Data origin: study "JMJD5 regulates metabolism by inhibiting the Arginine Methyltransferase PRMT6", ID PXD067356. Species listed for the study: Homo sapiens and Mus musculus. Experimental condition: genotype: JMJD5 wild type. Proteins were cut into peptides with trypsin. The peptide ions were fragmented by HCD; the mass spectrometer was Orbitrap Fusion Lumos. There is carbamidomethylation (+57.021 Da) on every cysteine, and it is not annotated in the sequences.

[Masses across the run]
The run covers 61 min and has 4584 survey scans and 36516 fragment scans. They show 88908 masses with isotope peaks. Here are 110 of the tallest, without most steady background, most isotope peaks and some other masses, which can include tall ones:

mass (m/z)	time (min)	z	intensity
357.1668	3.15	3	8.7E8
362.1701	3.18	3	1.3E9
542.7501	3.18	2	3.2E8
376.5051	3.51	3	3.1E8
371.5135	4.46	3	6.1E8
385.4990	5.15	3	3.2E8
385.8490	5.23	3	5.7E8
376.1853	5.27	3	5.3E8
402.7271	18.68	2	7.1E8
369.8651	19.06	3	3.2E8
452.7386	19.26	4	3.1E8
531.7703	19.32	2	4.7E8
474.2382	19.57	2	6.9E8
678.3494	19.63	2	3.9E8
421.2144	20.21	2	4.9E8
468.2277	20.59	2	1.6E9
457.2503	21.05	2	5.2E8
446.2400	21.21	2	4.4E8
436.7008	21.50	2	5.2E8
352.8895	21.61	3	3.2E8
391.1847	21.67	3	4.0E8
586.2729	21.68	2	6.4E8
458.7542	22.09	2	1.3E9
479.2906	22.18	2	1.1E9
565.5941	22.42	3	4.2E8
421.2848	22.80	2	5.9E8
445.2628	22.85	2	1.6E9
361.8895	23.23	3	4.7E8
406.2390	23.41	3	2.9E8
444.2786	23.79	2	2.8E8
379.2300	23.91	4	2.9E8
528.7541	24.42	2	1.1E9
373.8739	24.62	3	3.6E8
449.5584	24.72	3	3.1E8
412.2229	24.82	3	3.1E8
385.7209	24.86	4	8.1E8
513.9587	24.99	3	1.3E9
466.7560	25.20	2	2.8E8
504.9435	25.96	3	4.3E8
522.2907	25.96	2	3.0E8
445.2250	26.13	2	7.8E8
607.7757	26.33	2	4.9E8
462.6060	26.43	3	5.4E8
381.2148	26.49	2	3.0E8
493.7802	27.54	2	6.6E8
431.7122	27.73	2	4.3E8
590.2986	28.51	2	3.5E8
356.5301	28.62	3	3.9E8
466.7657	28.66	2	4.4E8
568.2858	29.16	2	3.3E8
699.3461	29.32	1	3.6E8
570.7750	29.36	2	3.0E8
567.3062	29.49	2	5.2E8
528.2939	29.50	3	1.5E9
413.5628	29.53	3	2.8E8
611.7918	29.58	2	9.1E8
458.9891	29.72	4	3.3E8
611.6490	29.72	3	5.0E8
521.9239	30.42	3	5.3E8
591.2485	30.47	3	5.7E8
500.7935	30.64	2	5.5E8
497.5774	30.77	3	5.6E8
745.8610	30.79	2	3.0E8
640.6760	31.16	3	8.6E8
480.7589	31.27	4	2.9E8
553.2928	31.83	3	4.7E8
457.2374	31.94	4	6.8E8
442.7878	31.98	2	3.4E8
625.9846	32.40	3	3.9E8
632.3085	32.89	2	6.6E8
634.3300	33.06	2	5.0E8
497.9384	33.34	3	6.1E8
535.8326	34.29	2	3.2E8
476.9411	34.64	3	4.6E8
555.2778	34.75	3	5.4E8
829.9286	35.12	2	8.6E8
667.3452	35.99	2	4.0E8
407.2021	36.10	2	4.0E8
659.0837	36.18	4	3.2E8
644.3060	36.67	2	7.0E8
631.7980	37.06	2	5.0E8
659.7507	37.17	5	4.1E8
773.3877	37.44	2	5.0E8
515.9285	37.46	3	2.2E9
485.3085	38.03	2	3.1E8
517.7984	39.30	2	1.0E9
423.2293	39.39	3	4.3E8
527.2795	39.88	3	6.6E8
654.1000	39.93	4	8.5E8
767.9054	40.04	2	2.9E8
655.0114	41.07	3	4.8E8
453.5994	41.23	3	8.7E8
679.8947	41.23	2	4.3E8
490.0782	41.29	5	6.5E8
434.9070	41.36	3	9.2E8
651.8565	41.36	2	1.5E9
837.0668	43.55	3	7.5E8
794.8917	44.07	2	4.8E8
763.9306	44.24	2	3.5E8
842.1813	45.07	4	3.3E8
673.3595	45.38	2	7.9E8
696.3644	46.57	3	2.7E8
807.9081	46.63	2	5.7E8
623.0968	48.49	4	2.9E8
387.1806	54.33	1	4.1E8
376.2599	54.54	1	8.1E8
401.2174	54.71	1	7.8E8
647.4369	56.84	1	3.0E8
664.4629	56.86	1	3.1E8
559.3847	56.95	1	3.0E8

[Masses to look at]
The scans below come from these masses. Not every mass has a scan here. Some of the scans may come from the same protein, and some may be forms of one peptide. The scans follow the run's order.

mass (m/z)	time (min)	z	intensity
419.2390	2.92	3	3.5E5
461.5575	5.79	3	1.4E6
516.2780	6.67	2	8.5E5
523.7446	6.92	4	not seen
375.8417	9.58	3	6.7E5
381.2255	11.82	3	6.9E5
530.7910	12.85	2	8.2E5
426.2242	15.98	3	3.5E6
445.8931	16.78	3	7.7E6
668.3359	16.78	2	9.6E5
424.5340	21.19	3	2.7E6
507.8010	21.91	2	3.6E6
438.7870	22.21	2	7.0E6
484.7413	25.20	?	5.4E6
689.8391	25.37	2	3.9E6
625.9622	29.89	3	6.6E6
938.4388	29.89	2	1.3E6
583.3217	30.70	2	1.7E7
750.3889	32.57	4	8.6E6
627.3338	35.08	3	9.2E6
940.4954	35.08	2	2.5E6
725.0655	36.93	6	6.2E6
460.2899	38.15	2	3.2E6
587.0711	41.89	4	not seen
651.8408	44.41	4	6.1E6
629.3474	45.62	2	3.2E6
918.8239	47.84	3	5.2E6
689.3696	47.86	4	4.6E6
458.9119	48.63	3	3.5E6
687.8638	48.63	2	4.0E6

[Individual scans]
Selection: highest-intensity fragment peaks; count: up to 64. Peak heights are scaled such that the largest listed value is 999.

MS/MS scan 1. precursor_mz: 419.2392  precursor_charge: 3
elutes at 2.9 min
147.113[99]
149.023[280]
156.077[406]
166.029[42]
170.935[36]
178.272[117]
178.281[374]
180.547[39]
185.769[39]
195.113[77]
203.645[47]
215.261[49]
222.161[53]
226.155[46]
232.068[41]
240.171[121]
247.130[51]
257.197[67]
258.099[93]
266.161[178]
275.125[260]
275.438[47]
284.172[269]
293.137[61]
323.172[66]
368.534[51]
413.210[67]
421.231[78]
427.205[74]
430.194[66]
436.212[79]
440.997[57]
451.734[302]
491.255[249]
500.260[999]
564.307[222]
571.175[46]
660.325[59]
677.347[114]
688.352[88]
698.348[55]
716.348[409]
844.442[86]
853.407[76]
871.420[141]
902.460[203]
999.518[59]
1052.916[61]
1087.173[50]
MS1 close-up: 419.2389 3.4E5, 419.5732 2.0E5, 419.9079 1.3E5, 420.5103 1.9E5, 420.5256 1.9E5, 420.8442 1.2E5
Top hit: KKPPQQQHHK
Posterior probability: 0.99
Alternative assignments: none found
Source protein: Ankyrin repeat domain-containing protein 17 (ANKRD17, O75179)
Identified fragments: 147.11 (y1) | 226.16 (b4(2+)) | 240.17 (b2-NH3) | 257.20 (b2) | 266.16 (y2-H2O) | 284.17 (y2) | 323.17 (internal PPQ) | 421.23 (y3) | 451.73 (y7(2+)) | 500.26 (y8(2+)) | 564.31 (y9(2+)) | 660.33 (y5-NH3) | 677.35 (y5) | 716.35 (internal PPQQQH) | 902.46 (y7) | 999.52 (y8)

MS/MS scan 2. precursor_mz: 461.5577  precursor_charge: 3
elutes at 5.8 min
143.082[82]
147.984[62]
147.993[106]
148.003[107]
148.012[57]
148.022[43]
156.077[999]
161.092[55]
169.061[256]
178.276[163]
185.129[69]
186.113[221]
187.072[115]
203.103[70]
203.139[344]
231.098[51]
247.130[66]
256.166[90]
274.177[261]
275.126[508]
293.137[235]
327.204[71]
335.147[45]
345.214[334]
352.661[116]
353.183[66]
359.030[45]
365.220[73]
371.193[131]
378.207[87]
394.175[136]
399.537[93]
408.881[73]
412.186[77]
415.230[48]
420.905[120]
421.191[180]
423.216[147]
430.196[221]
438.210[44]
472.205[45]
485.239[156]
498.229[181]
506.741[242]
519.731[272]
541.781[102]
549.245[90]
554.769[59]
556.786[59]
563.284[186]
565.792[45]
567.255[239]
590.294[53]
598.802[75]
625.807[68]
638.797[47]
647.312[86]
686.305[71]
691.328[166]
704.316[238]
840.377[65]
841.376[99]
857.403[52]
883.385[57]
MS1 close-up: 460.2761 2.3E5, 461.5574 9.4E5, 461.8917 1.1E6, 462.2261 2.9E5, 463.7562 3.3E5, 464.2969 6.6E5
Top hit: no reliable match

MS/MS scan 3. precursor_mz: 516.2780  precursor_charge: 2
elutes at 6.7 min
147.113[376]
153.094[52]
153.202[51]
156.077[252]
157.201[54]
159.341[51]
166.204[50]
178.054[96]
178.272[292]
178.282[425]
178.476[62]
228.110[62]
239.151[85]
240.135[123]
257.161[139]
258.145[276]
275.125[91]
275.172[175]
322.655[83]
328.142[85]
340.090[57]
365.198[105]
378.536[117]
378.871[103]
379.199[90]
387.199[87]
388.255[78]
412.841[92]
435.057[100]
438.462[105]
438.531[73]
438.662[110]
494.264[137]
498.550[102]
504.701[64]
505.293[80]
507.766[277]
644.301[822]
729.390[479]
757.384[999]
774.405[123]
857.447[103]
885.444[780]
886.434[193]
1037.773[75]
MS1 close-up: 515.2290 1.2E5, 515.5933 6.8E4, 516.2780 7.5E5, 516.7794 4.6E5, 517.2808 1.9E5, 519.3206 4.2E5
Top hit: TREEQIQK
Posterior probability: 0.75
Alternative assignments: none found
Source protein: Ankyrin repeat domain-containing protein 17 (ANKRD17, O75179), if the peptide is right
Identified fragments: 147.11 (y1) | 257.16 (y2-H2O) | 258.15 (y2-NH3) | 275.17 (y2) | 322.66 (b5(2+)) | 379.20 (b6(2+)) | 387.20 (b3) | 388.26 (y3) | 507.77 (prec-NH3(2+)) | 644.30 (b5) | 729.39 (a6) | 757.38 (b6) | 774.41 (y6) | 857.45 (a7) | 885.44 (b7)

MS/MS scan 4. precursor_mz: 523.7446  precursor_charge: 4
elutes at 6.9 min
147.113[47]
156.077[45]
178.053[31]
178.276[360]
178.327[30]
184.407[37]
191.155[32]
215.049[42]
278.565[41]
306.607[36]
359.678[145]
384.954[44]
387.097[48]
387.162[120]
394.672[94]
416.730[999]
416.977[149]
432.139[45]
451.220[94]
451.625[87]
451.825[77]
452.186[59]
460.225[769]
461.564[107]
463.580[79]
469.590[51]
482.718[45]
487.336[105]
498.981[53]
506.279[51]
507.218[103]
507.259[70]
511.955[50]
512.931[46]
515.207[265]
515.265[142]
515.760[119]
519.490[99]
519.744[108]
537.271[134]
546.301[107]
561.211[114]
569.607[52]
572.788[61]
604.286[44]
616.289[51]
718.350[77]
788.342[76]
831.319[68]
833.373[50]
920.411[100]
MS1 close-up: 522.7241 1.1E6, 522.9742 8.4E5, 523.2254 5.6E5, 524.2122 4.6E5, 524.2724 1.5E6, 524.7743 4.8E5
Top hit: no reliable match

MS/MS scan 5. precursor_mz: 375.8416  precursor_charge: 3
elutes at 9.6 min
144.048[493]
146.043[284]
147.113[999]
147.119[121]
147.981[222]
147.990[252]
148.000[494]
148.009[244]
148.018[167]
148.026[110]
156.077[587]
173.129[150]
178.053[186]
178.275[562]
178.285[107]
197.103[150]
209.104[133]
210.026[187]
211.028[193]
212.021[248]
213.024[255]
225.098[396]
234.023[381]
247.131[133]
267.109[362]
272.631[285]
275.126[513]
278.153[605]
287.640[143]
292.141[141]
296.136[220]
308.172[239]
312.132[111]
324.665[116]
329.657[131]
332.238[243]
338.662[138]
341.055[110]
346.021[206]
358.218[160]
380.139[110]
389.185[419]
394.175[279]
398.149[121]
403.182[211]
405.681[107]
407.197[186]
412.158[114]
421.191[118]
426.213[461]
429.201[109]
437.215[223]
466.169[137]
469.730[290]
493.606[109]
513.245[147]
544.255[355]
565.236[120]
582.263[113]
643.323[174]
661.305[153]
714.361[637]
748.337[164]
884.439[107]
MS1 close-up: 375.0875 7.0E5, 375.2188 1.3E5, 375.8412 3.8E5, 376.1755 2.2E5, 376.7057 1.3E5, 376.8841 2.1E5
Top hit: [+43.0058]-GSSHAVHEMK
Posterior probability: 0.80
Alternative assignments: none found
Source protein: Coiled-coil domain-containing protein 138 (CCDC138, Q96M89), if the peptide is right
Identified fragments: 147.11 (y1) | 272.63 (y4(2+)) | 278.15 (y2) | 296.14 (internal SHA) | 308.17 (internal HAV) | 312.13 (internal SSH) | 380.14 (internal HEM-H2O) | 389.19 (y3-H2O) | 398.15 (internal HEM) | 407.20 (y3) | 412.16 (b4) | 426.21 (y7(2+)) | 437.22 (internal AVHE) | 469.73 (y8(2+)) | 513.25 (y9(2+)) | 544.26 (y4) | 582.26 (b6) | 643.32 (y5) | 714.36 (y6)

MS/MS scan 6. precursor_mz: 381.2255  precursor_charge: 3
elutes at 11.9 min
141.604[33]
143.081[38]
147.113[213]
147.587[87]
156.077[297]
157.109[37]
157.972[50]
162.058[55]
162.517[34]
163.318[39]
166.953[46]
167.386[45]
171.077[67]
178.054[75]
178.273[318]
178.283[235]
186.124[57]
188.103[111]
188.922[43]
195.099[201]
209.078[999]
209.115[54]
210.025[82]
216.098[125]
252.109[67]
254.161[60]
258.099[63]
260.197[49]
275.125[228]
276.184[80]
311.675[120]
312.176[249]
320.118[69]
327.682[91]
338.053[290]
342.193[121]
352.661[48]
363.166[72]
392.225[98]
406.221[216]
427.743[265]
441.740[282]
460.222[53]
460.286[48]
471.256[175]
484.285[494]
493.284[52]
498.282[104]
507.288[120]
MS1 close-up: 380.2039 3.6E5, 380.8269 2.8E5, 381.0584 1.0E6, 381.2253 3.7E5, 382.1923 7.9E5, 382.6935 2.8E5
Top hit: RPICRQALK
Posterior probability: 0.90
Alternative assignments: none found
Source protein: Pleckstrin homology domain-containing family M member 1 (PLEKHM1, Q9Y4G2)
Identified fragments: 147.11 (y1) | 254.16 (b2) | 260.20 (y2) | 342.19 (b5(2+)) | 406.22 (b6(2+)) | 441.74 (b7(2+)) | 493.28 (y8(2+)) | 498.28 (b8(2+))

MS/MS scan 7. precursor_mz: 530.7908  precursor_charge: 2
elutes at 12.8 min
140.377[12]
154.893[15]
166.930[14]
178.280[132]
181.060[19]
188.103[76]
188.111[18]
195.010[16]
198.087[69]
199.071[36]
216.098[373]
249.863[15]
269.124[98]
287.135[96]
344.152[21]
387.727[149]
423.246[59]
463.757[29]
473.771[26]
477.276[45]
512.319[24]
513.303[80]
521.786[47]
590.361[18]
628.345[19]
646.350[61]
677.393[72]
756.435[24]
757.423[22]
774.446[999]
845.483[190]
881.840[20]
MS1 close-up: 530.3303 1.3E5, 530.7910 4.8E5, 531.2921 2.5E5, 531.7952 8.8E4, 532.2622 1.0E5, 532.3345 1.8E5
Top hit: NTAPSLSSRK
Posterior probability: 0.99
Alternative assignments: none found
Source protein: Isoform 2 of Chromodomain Y-like protein (CDYL, Q9Y232-2) (or a close relative)
Identified fragments: 188.10 (a2) | 198.09 (b2-H2O) | 199.07 (b2-NH3) | 216.10 (b2) | 269.12 (b3-H2O) | 287.14 (b3) | 387.73 (y7(2+)) | 423.25 (y8(2+)) | 473.77 (y9(2+)) | 477.28 (y4) | 521.79 (prec-H2O(2+)) | 590.36 (y5) | 628.35 (internal PSLSSR) | 677.39 (y6) | 756.44 (y7-H2O) | 757.42 (y7-NH3) | 774.45 (y7) | 845.48 (y8)

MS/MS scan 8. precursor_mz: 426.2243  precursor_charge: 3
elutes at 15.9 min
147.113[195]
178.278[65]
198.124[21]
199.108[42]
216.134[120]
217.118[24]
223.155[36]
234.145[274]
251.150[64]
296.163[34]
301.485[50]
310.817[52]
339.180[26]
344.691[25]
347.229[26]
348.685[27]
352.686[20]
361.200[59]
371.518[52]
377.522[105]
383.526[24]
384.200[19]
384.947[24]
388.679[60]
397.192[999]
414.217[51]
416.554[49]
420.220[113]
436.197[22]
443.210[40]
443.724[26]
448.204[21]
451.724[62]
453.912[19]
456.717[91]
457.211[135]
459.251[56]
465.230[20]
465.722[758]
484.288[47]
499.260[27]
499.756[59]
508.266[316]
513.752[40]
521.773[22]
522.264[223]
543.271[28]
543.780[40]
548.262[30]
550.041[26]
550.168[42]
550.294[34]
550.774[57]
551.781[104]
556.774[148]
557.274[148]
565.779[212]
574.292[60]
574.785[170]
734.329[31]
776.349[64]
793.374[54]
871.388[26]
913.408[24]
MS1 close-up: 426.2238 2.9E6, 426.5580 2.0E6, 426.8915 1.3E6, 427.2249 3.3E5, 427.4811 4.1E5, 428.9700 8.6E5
Top hit: RFMRSDHLSK
Posterior probability: 0.99
Alternative assignments: none found
Source protein: Transcription factor Sp1 (SP1, P08047) (or a close relative)
Identified fragments: 147.11 (y1) | 216.13 (y2-H2O) | 217.12 (y2-NH3) | 223.16 (internal HL-CO) | 234.15 (y2) | 251.15 (internal HL) | 296.16 (b4(2+)) | 347.23 (y3) | 388.68 (b6-NH3(2+)) | 397.19 (b6(2+)) | 420.22 (prec-H2O(3+)) | 456.72 (b7-H2O(2+)) | 457.21 (b7-NH3(2+)) | 465.72 (b7(2+)) | 484.29 (y4) | 513.75 (b8-NH3(2+)) | 522.26 (b8(2+)) | 551.78 (y9-H2O(2+)) | 556.77 (b9-H2O(2+)) | 557.27 (b9-H2O(2+) 13C) | 565.78 (b9(2+)) | 574.29 (b4-NH3) | 776.35 (b6-NH3) | 793.37 (b6) | 913.41 (b7-NH3)

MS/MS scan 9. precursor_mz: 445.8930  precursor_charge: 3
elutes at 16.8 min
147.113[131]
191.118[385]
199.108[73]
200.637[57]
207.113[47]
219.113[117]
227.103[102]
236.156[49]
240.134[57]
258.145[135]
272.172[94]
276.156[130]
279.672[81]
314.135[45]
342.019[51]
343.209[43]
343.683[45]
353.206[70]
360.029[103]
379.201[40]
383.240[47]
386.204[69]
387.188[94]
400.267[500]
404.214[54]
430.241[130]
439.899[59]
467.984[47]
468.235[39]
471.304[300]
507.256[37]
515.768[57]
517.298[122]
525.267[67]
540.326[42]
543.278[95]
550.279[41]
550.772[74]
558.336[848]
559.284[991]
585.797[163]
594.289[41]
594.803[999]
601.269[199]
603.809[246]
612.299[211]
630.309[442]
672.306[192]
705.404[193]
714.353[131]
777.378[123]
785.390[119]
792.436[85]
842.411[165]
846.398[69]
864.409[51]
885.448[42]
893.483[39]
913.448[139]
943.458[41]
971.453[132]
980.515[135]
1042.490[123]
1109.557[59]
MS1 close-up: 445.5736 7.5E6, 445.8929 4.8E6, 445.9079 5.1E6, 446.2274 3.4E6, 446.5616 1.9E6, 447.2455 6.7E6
Top hit: FASQRNDIQEK
Posterior probability: 0.99
Alternative assignments: none found
Source protein: Coiled-coil domain-containing protein 138 (CCDC138, Q96M89)
Identified fragments: 147.11 (y1) | 191.12 (a2) | 219.11 (b2) | 258.15 (y2-H2O) | 276.16 (y2) | 386.20 (y3-H2O) | 387.19 (y3-NH3) | 404.21 (y3) | 507.26 (y8-NH3(2+)) | 515.77 (y8(2+)) | 517.30 (y4) | 550.28 (y9-H2O(2+)) | 550.77 (y9-NH3(2+)) | 559.28 (y9(2+)) | 585.80 (y10-H2O(2+)) | 594.80 (y10(2+)) | 885.45 (y7-NH3)
Further peaks fit a co-eluting peptide: KPESTSFSAPRK [z=3] - 400.27 (y3) | 471.30 (y4) | 543.28 (b5) | 558.34 (y5) | 630.31 (b6) | 705.40 (y6) | 777.38 (b7) | 792.44 (y7) | 864.41 (b8) | 893.48 (y8) | 980.52 (y9) | 1109.56 (y10)

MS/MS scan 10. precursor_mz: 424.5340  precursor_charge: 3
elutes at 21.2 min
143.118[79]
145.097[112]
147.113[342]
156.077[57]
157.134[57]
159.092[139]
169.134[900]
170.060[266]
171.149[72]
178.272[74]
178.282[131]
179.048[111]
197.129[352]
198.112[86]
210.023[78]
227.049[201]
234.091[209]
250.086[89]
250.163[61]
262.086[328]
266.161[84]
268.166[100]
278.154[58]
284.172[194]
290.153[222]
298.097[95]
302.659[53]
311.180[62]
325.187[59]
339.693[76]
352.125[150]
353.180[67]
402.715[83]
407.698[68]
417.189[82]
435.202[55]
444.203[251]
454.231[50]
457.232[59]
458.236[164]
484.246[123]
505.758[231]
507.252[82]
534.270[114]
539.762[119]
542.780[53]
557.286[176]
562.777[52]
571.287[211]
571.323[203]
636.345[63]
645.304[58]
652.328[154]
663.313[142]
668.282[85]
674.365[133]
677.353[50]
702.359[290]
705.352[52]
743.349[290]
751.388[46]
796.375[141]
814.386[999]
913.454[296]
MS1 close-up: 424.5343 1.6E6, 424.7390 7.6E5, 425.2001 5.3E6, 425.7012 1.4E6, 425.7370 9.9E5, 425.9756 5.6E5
Top hit: TCPVAGEICHK
Posterior probability: 0.99
Alternative assignments: none found
Source protein: Small G protein signaling modulator 2 (SGSM2, O43147)
Identified fragments: 147.11 (y1) | 234.09 (a2) | 262.09 (b2) | 266.16 (y2-H2O) | 268.17 (internal PVA) | 284.17 (y2) | 325.19 (internal PVAG) | 407.70 (y7(2+)) | 444.20 (y3) | 454.23 (internal PVAGE) | 457.23 (y8(2+)) | 505.76 (y9(2+)) | 557.29 (y4) | 743.35 (y6) | 796.38 (y7-H2O) | 814.39 (y7) | 913.45 (y8)

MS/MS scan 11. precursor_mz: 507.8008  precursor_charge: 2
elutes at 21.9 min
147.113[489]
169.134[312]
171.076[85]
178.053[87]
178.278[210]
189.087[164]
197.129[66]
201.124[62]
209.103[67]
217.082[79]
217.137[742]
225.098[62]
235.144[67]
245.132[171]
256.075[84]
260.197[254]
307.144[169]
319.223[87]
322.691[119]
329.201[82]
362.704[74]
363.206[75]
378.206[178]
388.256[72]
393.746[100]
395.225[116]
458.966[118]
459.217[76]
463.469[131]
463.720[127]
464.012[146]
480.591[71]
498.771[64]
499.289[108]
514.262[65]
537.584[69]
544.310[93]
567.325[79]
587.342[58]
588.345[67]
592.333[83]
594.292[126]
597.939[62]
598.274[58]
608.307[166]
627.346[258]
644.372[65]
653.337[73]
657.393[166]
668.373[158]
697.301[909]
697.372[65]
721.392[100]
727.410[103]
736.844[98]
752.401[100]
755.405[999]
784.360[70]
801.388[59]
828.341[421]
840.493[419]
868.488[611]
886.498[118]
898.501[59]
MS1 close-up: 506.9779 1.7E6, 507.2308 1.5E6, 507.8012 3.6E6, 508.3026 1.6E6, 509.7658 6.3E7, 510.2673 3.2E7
Top hit: VERELQLK
Posterior probability: 0.98
Alternative assignments: none found
Source protein: Ankyrin repeat domain-containing protein 17 (ANKRD17, O75179)
Identified fragments: 147.11 (y1) | 201.12 (a2) | 260.20 (y2) | 378.21 (b6(2+)) | 388.26 (y3) | 393.75 (y6(2+)) | 499.29 (prec-NH3(2+)) | 514.26 (b4) | 627.35 (b5) | 727.41 (a6) | 755.41 (b6) | 840.49 (a7) | 868.49 (b7) | 898.50 (y7-NH3)

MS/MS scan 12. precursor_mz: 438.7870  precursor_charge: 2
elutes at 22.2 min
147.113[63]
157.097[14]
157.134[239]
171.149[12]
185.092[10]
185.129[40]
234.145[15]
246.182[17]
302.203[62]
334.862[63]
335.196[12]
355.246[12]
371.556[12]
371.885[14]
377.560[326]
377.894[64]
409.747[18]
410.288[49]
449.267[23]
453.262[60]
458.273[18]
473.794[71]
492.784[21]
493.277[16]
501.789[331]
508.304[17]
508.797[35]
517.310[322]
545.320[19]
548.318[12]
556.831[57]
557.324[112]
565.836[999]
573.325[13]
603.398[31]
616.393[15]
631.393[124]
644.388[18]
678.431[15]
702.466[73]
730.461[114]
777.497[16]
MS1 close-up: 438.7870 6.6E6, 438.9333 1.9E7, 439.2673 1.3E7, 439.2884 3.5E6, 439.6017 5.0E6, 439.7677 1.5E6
Top hit: VVRYLVK
Posterior probability: 0.90
Alternative assignments: none found
Source protein: Ankyrin repeat domain-containing protein 17 (ANKRD17, O75179)
Identified fragments: 147.11 (y1) | 171.15 (a2) | 246.18 (y2) | 355.25 (b3) | 603.40 (a5) | 631.39 (b5) | 678.43 (y5) | 702.47 (a6) | 730.46 (b6) | 777.50 (y6)

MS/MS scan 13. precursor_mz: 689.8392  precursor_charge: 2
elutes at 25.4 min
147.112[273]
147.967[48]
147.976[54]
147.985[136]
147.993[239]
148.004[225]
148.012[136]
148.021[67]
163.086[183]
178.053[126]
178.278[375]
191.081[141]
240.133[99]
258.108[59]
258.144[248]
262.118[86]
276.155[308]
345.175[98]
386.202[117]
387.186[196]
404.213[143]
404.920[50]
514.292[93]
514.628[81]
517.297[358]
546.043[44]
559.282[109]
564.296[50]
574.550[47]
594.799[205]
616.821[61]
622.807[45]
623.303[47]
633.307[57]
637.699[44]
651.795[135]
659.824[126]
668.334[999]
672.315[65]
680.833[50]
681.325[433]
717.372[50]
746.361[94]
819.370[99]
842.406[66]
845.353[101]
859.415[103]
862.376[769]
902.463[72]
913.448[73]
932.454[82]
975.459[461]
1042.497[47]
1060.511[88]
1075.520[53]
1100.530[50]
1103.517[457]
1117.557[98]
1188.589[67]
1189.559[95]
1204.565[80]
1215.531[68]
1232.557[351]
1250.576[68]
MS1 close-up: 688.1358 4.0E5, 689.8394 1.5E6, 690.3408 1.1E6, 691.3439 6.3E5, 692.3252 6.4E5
Relative to scan 9, this peptide measures about 43.01 Da heavier. Recurring here: scan 9's y1, y2, y3, y4, y9(2+) and y10(2+). Moved by the same mass: that scan's b2 to 262.12.
Top hit: [+43.0058]-FASQRNDIQEK
Posterior probability: 0.90
Alternative assignments: none found
Source protein: Coiled-coil domain-containing protein 138 (CCDC138, Q96M89)
Identified fragments: 147.11 (y1) | 163.09 (a1) | 191.08 (b1) | 258.11 (internal QE) | 258.14 (y2-H2O) | 262.12 (b2) | 276.16 (y2) | 386.20 (y3-H2O) | 387.19 (y3-NH3) | 404.21 (y3) | 517.30 (y4) | 559.28 (y9(2+)) | 594.80 (y10(2+)) | 633.31 (b5) | 680.83 (prec-H2O(2+)) | 681.33 (prec-NH3(2+)) | 746.36 (y6) | 845.35 (b7-NH3) | 862.38 (b7) | 902.46 (y7) | 975.46 (b8) | 1075.52 (a9) | 1100.53 (y9-NH3) | 1103.52 (b9) | 1117.56 (y9) | 1188.59 (y10) | 1204.57 (a10) | 1215.53 (b10-NH3) | 1232.56 (b10)

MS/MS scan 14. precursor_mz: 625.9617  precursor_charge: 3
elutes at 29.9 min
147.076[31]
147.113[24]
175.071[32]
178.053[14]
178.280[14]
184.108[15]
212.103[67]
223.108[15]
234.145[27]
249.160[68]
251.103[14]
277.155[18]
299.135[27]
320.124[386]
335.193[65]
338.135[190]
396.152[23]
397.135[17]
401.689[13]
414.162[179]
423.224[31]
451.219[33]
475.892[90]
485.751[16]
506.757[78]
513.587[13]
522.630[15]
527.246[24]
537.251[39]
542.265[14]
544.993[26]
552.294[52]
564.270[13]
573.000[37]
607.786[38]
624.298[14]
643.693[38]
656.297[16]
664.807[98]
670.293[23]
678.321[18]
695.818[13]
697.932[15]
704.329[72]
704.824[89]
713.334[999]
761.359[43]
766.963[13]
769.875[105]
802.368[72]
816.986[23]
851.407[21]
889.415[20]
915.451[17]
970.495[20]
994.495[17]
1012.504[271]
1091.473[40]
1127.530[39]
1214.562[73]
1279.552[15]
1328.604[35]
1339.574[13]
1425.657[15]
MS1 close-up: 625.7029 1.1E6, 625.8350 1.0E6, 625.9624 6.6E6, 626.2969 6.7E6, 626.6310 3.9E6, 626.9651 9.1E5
Top hit: SSYLPNSDPLHQSDTSK
Posterior probability: 0.99
Alternative assignments: none found
Source protein: Ankyrin repeat domain-containing protein 17 (ANKRD17, O75179)
Identified fragments: 147.08 (a2) | 147.11 (y1) | 175.07 (b2) | 184.11 (internal PN-CO) | 212.10 (internal PN) | 223.11 (internal SY-CO) | 234.15 (y2) | 249.16 (internal YL-CO) | 251.10 (internal SY) | 277.16 (internal YL) | 299.14 (internal PNS) | 320.12 (b3-H2O) | 335.19 (y3) | 338.14 (b3) | 401.69 (y7(2+)) | 414.16 (internal PNSD) | 423.22 (a4) | 451.22 (b4) | 506.76 (y9(2+)) | 513.59 (y14(3+)) | 537.25 (y5) | 564.27 (y10(2+)) | 607.79 (y11(2+)) | 624.30 (internal PNSDPL) | 656.30 (y12-NH3(2+)) | 664.81 (y12(2+)) | 678.32 (internal PLHQSD) | 704.33 (y13-H2O(2+)) | 704.82 (b13-H2O(2+)) | 713.33 (y13(2+)) | 761.36 (y14-NH3(2+)) | 769.88 (y14(2+)) | 802.37 (y7) | 851.41 (y15(2+)) | 915.45 (y8) | 994.50 (y9-H2O) | 1012.50 (y9) | 1127.53 (y10) | 1214.56 (y11) | 1328.60 (y12) | 1425.66 (y13)

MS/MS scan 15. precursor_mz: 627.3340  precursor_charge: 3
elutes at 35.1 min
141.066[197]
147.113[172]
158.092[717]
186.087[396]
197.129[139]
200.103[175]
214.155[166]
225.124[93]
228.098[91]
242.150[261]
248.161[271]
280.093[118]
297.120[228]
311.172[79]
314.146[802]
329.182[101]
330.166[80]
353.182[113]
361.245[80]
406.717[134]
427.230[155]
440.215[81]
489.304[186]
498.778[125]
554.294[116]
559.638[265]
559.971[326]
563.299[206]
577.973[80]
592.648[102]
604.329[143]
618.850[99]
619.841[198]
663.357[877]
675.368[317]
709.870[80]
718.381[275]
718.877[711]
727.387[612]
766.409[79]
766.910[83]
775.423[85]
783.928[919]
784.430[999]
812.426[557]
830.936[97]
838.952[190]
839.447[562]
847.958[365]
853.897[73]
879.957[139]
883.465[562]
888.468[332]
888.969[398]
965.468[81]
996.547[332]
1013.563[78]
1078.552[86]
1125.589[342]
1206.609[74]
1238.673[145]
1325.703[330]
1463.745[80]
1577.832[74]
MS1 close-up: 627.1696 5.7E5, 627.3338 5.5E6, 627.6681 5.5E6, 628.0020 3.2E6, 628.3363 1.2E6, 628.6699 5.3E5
Top hit: NAQLQSLELAHADQLTK
Posterior probability: 0.99
Alternative assignments: none found
Source protein: Ankyrin repeat domain-containing protein 17 (ANKRD17, O75179)
Identified fragments: 147.11 (y1) | 158.09 (a2) | 186.09 (b2) | 200.10 (internal AQ) | 214.16 (internal QL-CO) | 242.15 (internal QL) | 248.16 (y2) | 297.12 (b3-NH3) | 314.15 (b3) | 329.18 (y6-H2O(2+)) | 330.17 (internal SLE) | 361.25 (y3) | 406.72 (y7(2+)) | 427.23 (b4) | 489.30 (y4) | 498.78 (y9(2+)) | 554.29 (y10-H2O(2+)) | 563.30 (y10(2+)) | 604.33 (y5) | 619.84 (y11(2+)) | 663.36 (y12(2+)) | 675.37 (y6) | 718.38 (y13-H2O(2+)) | 718.88 (y13-NH3(2+)) | 727.39 (y13(2+)) | 775.42 (y14-NH3(2+)) | 783.93 (y14(2+)) | 784.43 (y14(2+) 13C) | 812.43 (y7) | 838.95 (y15-H2O(2+)) | 839.45 (y15-NH3(2+)) | 847.96 (y15(2+)) | 883.47 (y8) | 996.55 (y9) | 1125.59 (y10) | 1238.67 (y11) | 1325.70 (y12)

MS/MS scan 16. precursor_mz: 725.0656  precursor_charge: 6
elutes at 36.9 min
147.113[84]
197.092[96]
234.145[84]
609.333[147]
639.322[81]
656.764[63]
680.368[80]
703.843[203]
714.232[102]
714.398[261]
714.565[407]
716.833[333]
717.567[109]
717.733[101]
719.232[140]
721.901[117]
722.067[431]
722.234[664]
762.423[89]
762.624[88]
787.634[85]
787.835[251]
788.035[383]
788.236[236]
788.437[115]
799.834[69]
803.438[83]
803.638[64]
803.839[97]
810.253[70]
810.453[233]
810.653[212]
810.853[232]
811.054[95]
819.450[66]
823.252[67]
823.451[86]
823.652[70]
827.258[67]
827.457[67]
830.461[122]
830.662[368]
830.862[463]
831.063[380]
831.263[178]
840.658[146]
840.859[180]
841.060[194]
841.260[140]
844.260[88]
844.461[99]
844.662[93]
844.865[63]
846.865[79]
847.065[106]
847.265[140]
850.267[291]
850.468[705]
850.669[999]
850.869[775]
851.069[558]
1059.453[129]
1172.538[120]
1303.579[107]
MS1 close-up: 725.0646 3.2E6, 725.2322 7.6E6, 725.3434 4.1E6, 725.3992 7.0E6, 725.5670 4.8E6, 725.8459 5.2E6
Top hit: unknown

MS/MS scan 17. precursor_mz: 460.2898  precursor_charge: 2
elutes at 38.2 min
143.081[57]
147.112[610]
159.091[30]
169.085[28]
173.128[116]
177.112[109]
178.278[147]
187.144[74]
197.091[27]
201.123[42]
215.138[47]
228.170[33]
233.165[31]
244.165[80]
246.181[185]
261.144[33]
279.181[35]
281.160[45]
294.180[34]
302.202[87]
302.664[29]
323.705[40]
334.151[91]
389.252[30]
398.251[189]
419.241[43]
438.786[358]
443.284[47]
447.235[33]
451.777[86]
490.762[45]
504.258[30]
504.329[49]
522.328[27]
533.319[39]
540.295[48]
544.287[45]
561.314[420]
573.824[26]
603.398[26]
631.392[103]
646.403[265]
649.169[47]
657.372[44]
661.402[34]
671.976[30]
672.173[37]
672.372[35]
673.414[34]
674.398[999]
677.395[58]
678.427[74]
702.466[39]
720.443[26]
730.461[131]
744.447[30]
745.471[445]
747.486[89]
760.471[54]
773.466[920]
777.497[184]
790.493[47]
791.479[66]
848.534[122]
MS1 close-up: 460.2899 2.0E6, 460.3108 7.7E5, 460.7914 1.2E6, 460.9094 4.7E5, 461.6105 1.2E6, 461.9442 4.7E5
Against scan 12, the neutral mass is about 43.01 Da heavier. Shared peaks include scan 12's y1, y2, y5 and y6. Shifted by that mass: that scan's b3 to 398.25, b5 to 674.40, b6 to 773.47.
Top hit: [+43.0058]-VVRYLVK
Posterior probability: 0.90
Alternative assignments: none found
Source protein: Ankyrin repeat domain-containing protein 17 (ANKRD17, O75179)
Identified fragments: 143.08 (b1) | 147.11 (y1) | 228.17 (y2-H2O) | 246.18 (y2) | 281.16 (b4(2+)) | 389.25 (y6(2+)) | 398.25 (b3) | 419.24 (internal VRY) | 451.78 (prec-NH3(2+)) | 522.33 (y4) | 533.32 (a4) | 544.29 (b4-NH3) | 561.31 (b4) | 646.40 (a5) | 657.37 (b5-NH3) | 661.40 (y5-NH3) | 674.40 (b5) | 678.43 (y5) | 745.47 (a6) | 760.47 (y6-NH3) | 773.47 (b6) | 777.50 (y6)

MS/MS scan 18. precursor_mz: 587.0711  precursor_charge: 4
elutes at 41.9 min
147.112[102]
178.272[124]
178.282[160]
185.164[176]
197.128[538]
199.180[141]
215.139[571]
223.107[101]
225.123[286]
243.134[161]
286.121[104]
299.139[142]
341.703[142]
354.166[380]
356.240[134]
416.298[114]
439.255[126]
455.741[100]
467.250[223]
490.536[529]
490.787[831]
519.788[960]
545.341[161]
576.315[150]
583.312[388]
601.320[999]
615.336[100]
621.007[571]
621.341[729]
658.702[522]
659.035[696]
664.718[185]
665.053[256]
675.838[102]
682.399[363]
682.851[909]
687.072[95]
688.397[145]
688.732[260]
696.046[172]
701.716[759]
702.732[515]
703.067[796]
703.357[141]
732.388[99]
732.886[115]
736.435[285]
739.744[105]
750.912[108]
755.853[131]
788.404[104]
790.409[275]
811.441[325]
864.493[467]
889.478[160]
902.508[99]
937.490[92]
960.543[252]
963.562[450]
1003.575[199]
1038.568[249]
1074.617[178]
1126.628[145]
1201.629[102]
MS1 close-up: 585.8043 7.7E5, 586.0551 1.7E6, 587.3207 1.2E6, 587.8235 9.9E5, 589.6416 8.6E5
Top hit: ELELLRQVYYGGIEHEIRK
Posterior probability: 0.99
Alternative assignments: none found
Source protein: Small G protein signaling modulator 2 (SGSM2, O43147)
Identified fragments: 147.11 (y1) | 215.14 (a2) | 225.12 (b2-H2O) | 243.13 (b2) | 341.70 (y5(2+)) | 354.17 (b3-H2O) | 416.30 (y3) | 467.25 (b4-H2O) | 519.79 (y9(2+)) | 545.34 (y4) | 583.31 (y14(3+)) | 601.32 (y10(2+)) | 621.01 (y15(3+)) | 621.34 (y15(3+) 13C) | 658.70 (y16(3+)) | 659.04 (y16(3+) 13C) | 682.40 (y5) | 701.72 (y17(3+)) | 732.39 (y12(2+)) | 732.89 (y12(2+) 13C) | 736.44 (b6-H2O) | 811.44 (y6) | 864.49 (b7-H2O) | 963.56 (b8-H2O) | 1038.57 (y9) | 1126.63 (b9-H2O) | 1201.63 (y10)

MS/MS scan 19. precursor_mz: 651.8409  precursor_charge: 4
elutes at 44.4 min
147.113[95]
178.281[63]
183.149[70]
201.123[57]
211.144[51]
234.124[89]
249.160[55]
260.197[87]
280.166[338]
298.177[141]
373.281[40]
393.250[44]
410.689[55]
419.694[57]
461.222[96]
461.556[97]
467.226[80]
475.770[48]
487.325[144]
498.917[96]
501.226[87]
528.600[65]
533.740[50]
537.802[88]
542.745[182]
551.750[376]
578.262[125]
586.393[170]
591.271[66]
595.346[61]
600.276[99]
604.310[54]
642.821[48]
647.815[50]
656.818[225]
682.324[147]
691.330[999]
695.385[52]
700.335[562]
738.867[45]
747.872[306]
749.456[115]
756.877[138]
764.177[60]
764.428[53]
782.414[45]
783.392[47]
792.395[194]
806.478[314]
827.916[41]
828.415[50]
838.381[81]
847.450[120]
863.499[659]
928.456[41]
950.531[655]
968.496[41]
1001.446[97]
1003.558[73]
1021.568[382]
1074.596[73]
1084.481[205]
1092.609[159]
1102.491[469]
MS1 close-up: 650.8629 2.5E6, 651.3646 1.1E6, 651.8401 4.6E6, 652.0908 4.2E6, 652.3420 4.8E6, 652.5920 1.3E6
Top hit: EHRNVSDYTPLSLAASGGYVNIIK
Posterior probability: 0.99
Alternative assignments: none found
Source protein: Ankyrin repeat domain-containing protein 17 (ANKRD17, O75179) (or a close relative)
Identified fragments: 147.11 (y1) | 183.15 (internal PL-CO) | 201.12 (internal LS) | 211.14 (internal PL) | 260.20 (y2) | 280.17 (internal PLS-H2O) | 298.18 (internal PLS) | 373.28 (y3) | 410.69 (b7-H2O(2+)) | 419.69 (b7(2+)) | 467.23 (b12(3+)) | 475.77 (y9(2+)) | 487.33 (y4) | 501.23 (b8(2+)) | 528.60 (b14(3+)) | 537.80 (y11-H2O(2+)) | 542.75 (b9-H2O(2+)) | 551.75 (b9(2+)) | 586.39 (y5) | 591.27 (b10-H2O(2+)) | 600.28 (b10(2+)) | 647.82 (b11-H2O(2+)) | 656.82 (b11(2+)) | 691.33 (b12-H2O(2+)) | 700.34 (b12(2+)) | 747.87 (b13-H2O(2+)) | 749.46 (y6) | 756.88 (b13(2+)) | 783.39 (b14-H2O(2+)) | 792.40 (b14(2+)) | 806.48 (y7) | 827.92 (b15(2+)) | 828.42 (b15(2+) 13C) | 838.38 (b7) | 863.50 (y8) | 928.46 (b18(2+)) | 950.53 (y9) | 1001.45 (b8) | 1003.56 (y10-H2O) | 1021.57 (y10) | 1074.60 (y11-H2O) | 1084.48 (b9-H2O) | 1092.61 (y11) | 1102.49 (b9)

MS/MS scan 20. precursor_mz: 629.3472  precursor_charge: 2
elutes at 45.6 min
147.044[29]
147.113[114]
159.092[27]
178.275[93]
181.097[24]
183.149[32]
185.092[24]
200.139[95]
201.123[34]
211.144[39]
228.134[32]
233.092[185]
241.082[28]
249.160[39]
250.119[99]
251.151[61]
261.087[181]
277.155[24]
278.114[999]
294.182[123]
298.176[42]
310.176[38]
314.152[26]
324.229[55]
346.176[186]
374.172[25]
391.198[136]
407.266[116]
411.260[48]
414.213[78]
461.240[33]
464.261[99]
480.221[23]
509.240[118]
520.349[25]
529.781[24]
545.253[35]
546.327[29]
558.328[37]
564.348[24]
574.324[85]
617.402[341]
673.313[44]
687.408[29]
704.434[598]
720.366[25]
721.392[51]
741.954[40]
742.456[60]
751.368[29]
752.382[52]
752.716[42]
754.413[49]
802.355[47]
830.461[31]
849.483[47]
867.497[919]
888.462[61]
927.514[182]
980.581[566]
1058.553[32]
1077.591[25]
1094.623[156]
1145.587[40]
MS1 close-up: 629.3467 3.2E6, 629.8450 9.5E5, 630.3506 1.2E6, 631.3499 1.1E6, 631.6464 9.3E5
Top hit: YNIYSPLLFK
Posterior probability: 0.99
Alternative assignments: none found
Source protein: Elongator complex protein 4 (ELP4, Q96EB1)
Identified fragments: 147.11 (y1) | 183.15 (internal PL-CO) | 185.09 (internal SP) | 200.14 (internal NI-CO) | 211.14 (internal PL) | 228.13 (internal NI) | 250.12 (a2) | 261.09 (b2-NH3) | 277.16 (y2-NH3) | 278.11 (b2) | 294.18 (y2) | 298.18 (internal SPL) | 324.23 (internal PLL) | 374.17 (b3-NH3) | 391.20 (b3) | 407.27 (y3) | 411.26 (internal SPLL) | 461.24 (internal IYSP) | 520.35 (y4) | 617.40 (y5) | 687.41 (y6-NH3) | 704.43 (y6) | 849.48 (y7-H2O) | 867.50 (y7) | 980.58 (y8) | 1077.59 (y9-NH3) | 1094.62 (y9)

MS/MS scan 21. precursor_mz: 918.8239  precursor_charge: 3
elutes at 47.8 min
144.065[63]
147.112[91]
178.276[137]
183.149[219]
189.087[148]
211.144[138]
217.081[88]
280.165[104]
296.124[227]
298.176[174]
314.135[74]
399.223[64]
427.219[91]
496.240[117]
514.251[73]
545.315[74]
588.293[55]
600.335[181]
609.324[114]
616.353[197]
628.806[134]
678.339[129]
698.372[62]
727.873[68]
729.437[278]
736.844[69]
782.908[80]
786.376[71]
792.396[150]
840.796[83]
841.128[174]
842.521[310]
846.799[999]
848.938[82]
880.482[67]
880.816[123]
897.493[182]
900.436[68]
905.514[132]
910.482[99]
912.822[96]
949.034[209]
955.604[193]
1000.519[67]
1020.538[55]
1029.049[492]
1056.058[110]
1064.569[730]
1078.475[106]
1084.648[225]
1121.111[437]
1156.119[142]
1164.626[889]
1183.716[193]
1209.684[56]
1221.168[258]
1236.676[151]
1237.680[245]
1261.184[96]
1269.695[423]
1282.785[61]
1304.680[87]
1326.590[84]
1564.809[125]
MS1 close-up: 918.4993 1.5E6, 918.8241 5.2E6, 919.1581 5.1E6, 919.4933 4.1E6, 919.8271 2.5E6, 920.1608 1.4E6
Top hit: DTPLSLACSGGRQEVVELLLARGANK
Posterior probability: 0.99
Alternative assignments: none found
Source protein: Ankyrin repeat domain-containing protein 17 (ANKRD17, O75179)
Identified fragments: 147.11 (y1) | 183.15 (internal PL-CO) | 189.09 (a2) | 211.14 (internal PL) | 217.08 (b2) | 280.17 (internal PLS-H2O) | 296.12 (b3-H2O) | 298.18 (internal PLS) | 314.14 (b3) | 399.22 (a4) | 427.22 (b4) | 496.24 (b5-H2O) | 514.25 (b5) | 545.32 (y5) | 609.32 (b6-H2O) | 616.35 (y6) | 698.37 (b7) | 729.44 (y7) | 736.84 (b14(2+)) | 786.38 (b15(2+)) | 842.52 (y8) | 846.80 (y24(3+)) | 880.48 (y25(3+)) | 880.82 (y25(3+) 13C) | 900.44 (b17(2+)) | 905.51 (y17(2+)) | 912.82 (prec-H2O(3+)) | 949.03 (y18(2+)) | 955.60 (y9) | 1020.54 (y19-NH3(2+)) | 1029.05 (y19(2+)) | 1056.06 (y20-NH3(2+)) | 1064.57 (y20(2+)) | 1084.65 (y10) | 1121.11 (y21(2+)) | 1156.12 (y22-NH3(2+)) | 1164.63 (y22(2+)) | 1183.72 (y11) | 1221.17 (y23(2+)) | 1261.18 (y24-NH3(2+)) | 1269.70 (y24(2+)) | 1282.79 (y12) | 1304.68 (b25(2+))

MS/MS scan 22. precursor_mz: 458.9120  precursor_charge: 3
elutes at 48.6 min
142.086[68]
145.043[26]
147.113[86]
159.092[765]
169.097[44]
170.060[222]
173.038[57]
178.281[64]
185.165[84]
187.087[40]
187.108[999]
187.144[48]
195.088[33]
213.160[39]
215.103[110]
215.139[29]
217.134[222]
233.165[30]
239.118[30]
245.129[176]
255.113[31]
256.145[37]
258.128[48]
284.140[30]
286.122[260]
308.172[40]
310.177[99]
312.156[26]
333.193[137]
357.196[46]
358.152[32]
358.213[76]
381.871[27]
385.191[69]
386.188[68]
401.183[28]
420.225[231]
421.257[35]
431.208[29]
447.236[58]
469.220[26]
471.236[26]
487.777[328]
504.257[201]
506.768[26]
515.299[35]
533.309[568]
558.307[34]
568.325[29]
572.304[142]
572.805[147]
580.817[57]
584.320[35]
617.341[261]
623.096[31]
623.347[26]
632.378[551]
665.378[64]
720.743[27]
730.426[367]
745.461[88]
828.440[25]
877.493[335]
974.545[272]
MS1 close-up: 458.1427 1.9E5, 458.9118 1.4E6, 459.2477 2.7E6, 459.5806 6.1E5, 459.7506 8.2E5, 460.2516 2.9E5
Top hit: DVWPFLLGHYK
Posterior probability: 0.99
Alternative assignments: none found
Source protein: Small G protein signaling modulator 2 (SGSM2, O43147)
Identified fragments: 147.11 (y1) | 159.09 (Imm-W) | 187.11 (a2) | 195.09 (internal GH) | 215.10 (b2) | 217.13 (internal PF-CO) | 245.13 (internal PF) | 256.15 (internal WP-CO) | 284.14 (internal WP) | 308.17 (internal LGH) | 310.18 (y2) | 358.15 (internal GHY) | 358.21 (internal PFL) | 401.18 (b3) | 421.26 (internal LLGH) | 431.21 (internal WPF) | 447.24 (y3) | 471.24 (internal LGHY) | 487.78 (y8(2+)) | 504.26 (y4) | 572.30 (y9-NH3(2+)) | 572.81 (y9-NH3(2+) 13C) | 580.82 (y9(2+)) | 617.34 (y5) | 665.38 (internal PFLLGH) | 730.43 (y6) | 877.49 (y7) | 974.55 (y8)

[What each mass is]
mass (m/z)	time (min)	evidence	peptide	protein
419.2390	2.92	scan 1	KKPPQQQHHK	ANKRD17
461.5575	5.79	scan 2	unlabelled	-
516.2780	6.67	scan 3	TREEQIQK (uncertain)	ANKRD17, if the peptide is right
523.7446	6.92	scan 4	unlabelled	-
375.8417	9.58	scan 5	[+43.0058]-GSSHAVHEMK (uncertain)	CCDC138, if the peptide is right
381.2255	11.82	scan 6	RPICRQALK	PLEKHM1
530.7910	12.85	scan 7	NTAPSLSSRK	CDYL (or a close relative)
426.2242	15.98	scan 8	RFMRSDHLSK	SP1 (or a close relative)
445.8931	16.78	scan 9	FASQRNDIQEK	CCDC138
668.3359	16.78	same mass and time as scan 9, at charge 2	FASQRNDIQEK	CCDC138
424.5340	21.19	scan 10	TCPVAGEICHK	SGSM2
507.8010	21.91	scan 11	VERELQLK	ANKRD17
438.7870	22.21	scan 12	VVRYLVK	ANKRD17
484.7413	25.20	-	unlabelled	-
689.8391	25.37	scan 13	[+43.0058]-FASQRNDIQEK	CCDC138
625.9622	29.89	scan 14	SSYLPNSDPLHQSDTSK	ANKRD17
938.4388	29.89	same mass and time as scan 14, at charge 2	SSYLPNSDPLHQSDTSK	ANKRD17
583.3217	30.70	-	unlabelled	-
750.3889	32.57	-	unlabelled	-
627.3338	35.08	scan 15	NAQLQSLELAHADQLTK	ANKRD17
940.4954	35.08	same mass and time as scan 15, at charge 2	NAQLQSLELAHADQLTK	ANKRD17
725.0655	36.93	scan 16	unlabelled	-
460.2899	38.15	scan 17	[+43.0058]-VVRYLVK	ANKRD17
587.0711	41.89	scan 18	ELELLRQVYYGGIEHEIRK	SGSM2
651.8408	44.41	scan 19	EHRNVSDYTPLSLAASGGYVNIIK	ANKRD17 (or a close relative)
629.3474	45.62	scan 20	YNIYSPLLFK	ELP4
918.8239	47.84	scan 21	DTPLSLACSGGRQEVVELLLARGANK	ANKRD17
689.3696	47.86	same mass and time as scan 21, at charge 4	DTPLSLACSGGRQEVVELLLARGANK	ANKRD17
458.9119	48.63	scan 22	DVWPFLLGHYK	SGSM2
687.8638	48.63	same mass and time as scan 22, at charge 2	DVWPFLLGHYK	SGSM2

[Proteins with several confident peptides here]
- Scans 1, 11, 12, 14, 15, 17, 19 and 21: 7 peptides of Ankyrin repeat domain-containing protein 17 (ANKRD17, O75179). These scans cover residues 64-73, 829-845, 872-879, 1151-1200, 1401-1407 and 2288-2304 of its 2603 residues. 1 of the peptides could also come from a close relative. Scan 3 may belong here too.
- Scans 10, 18 and 22: 3 peptides of Small G protein signaling modulator 2 (SGSM2, O43147). These scans cover residues 78-88 and 555-584 of its 1006 residues.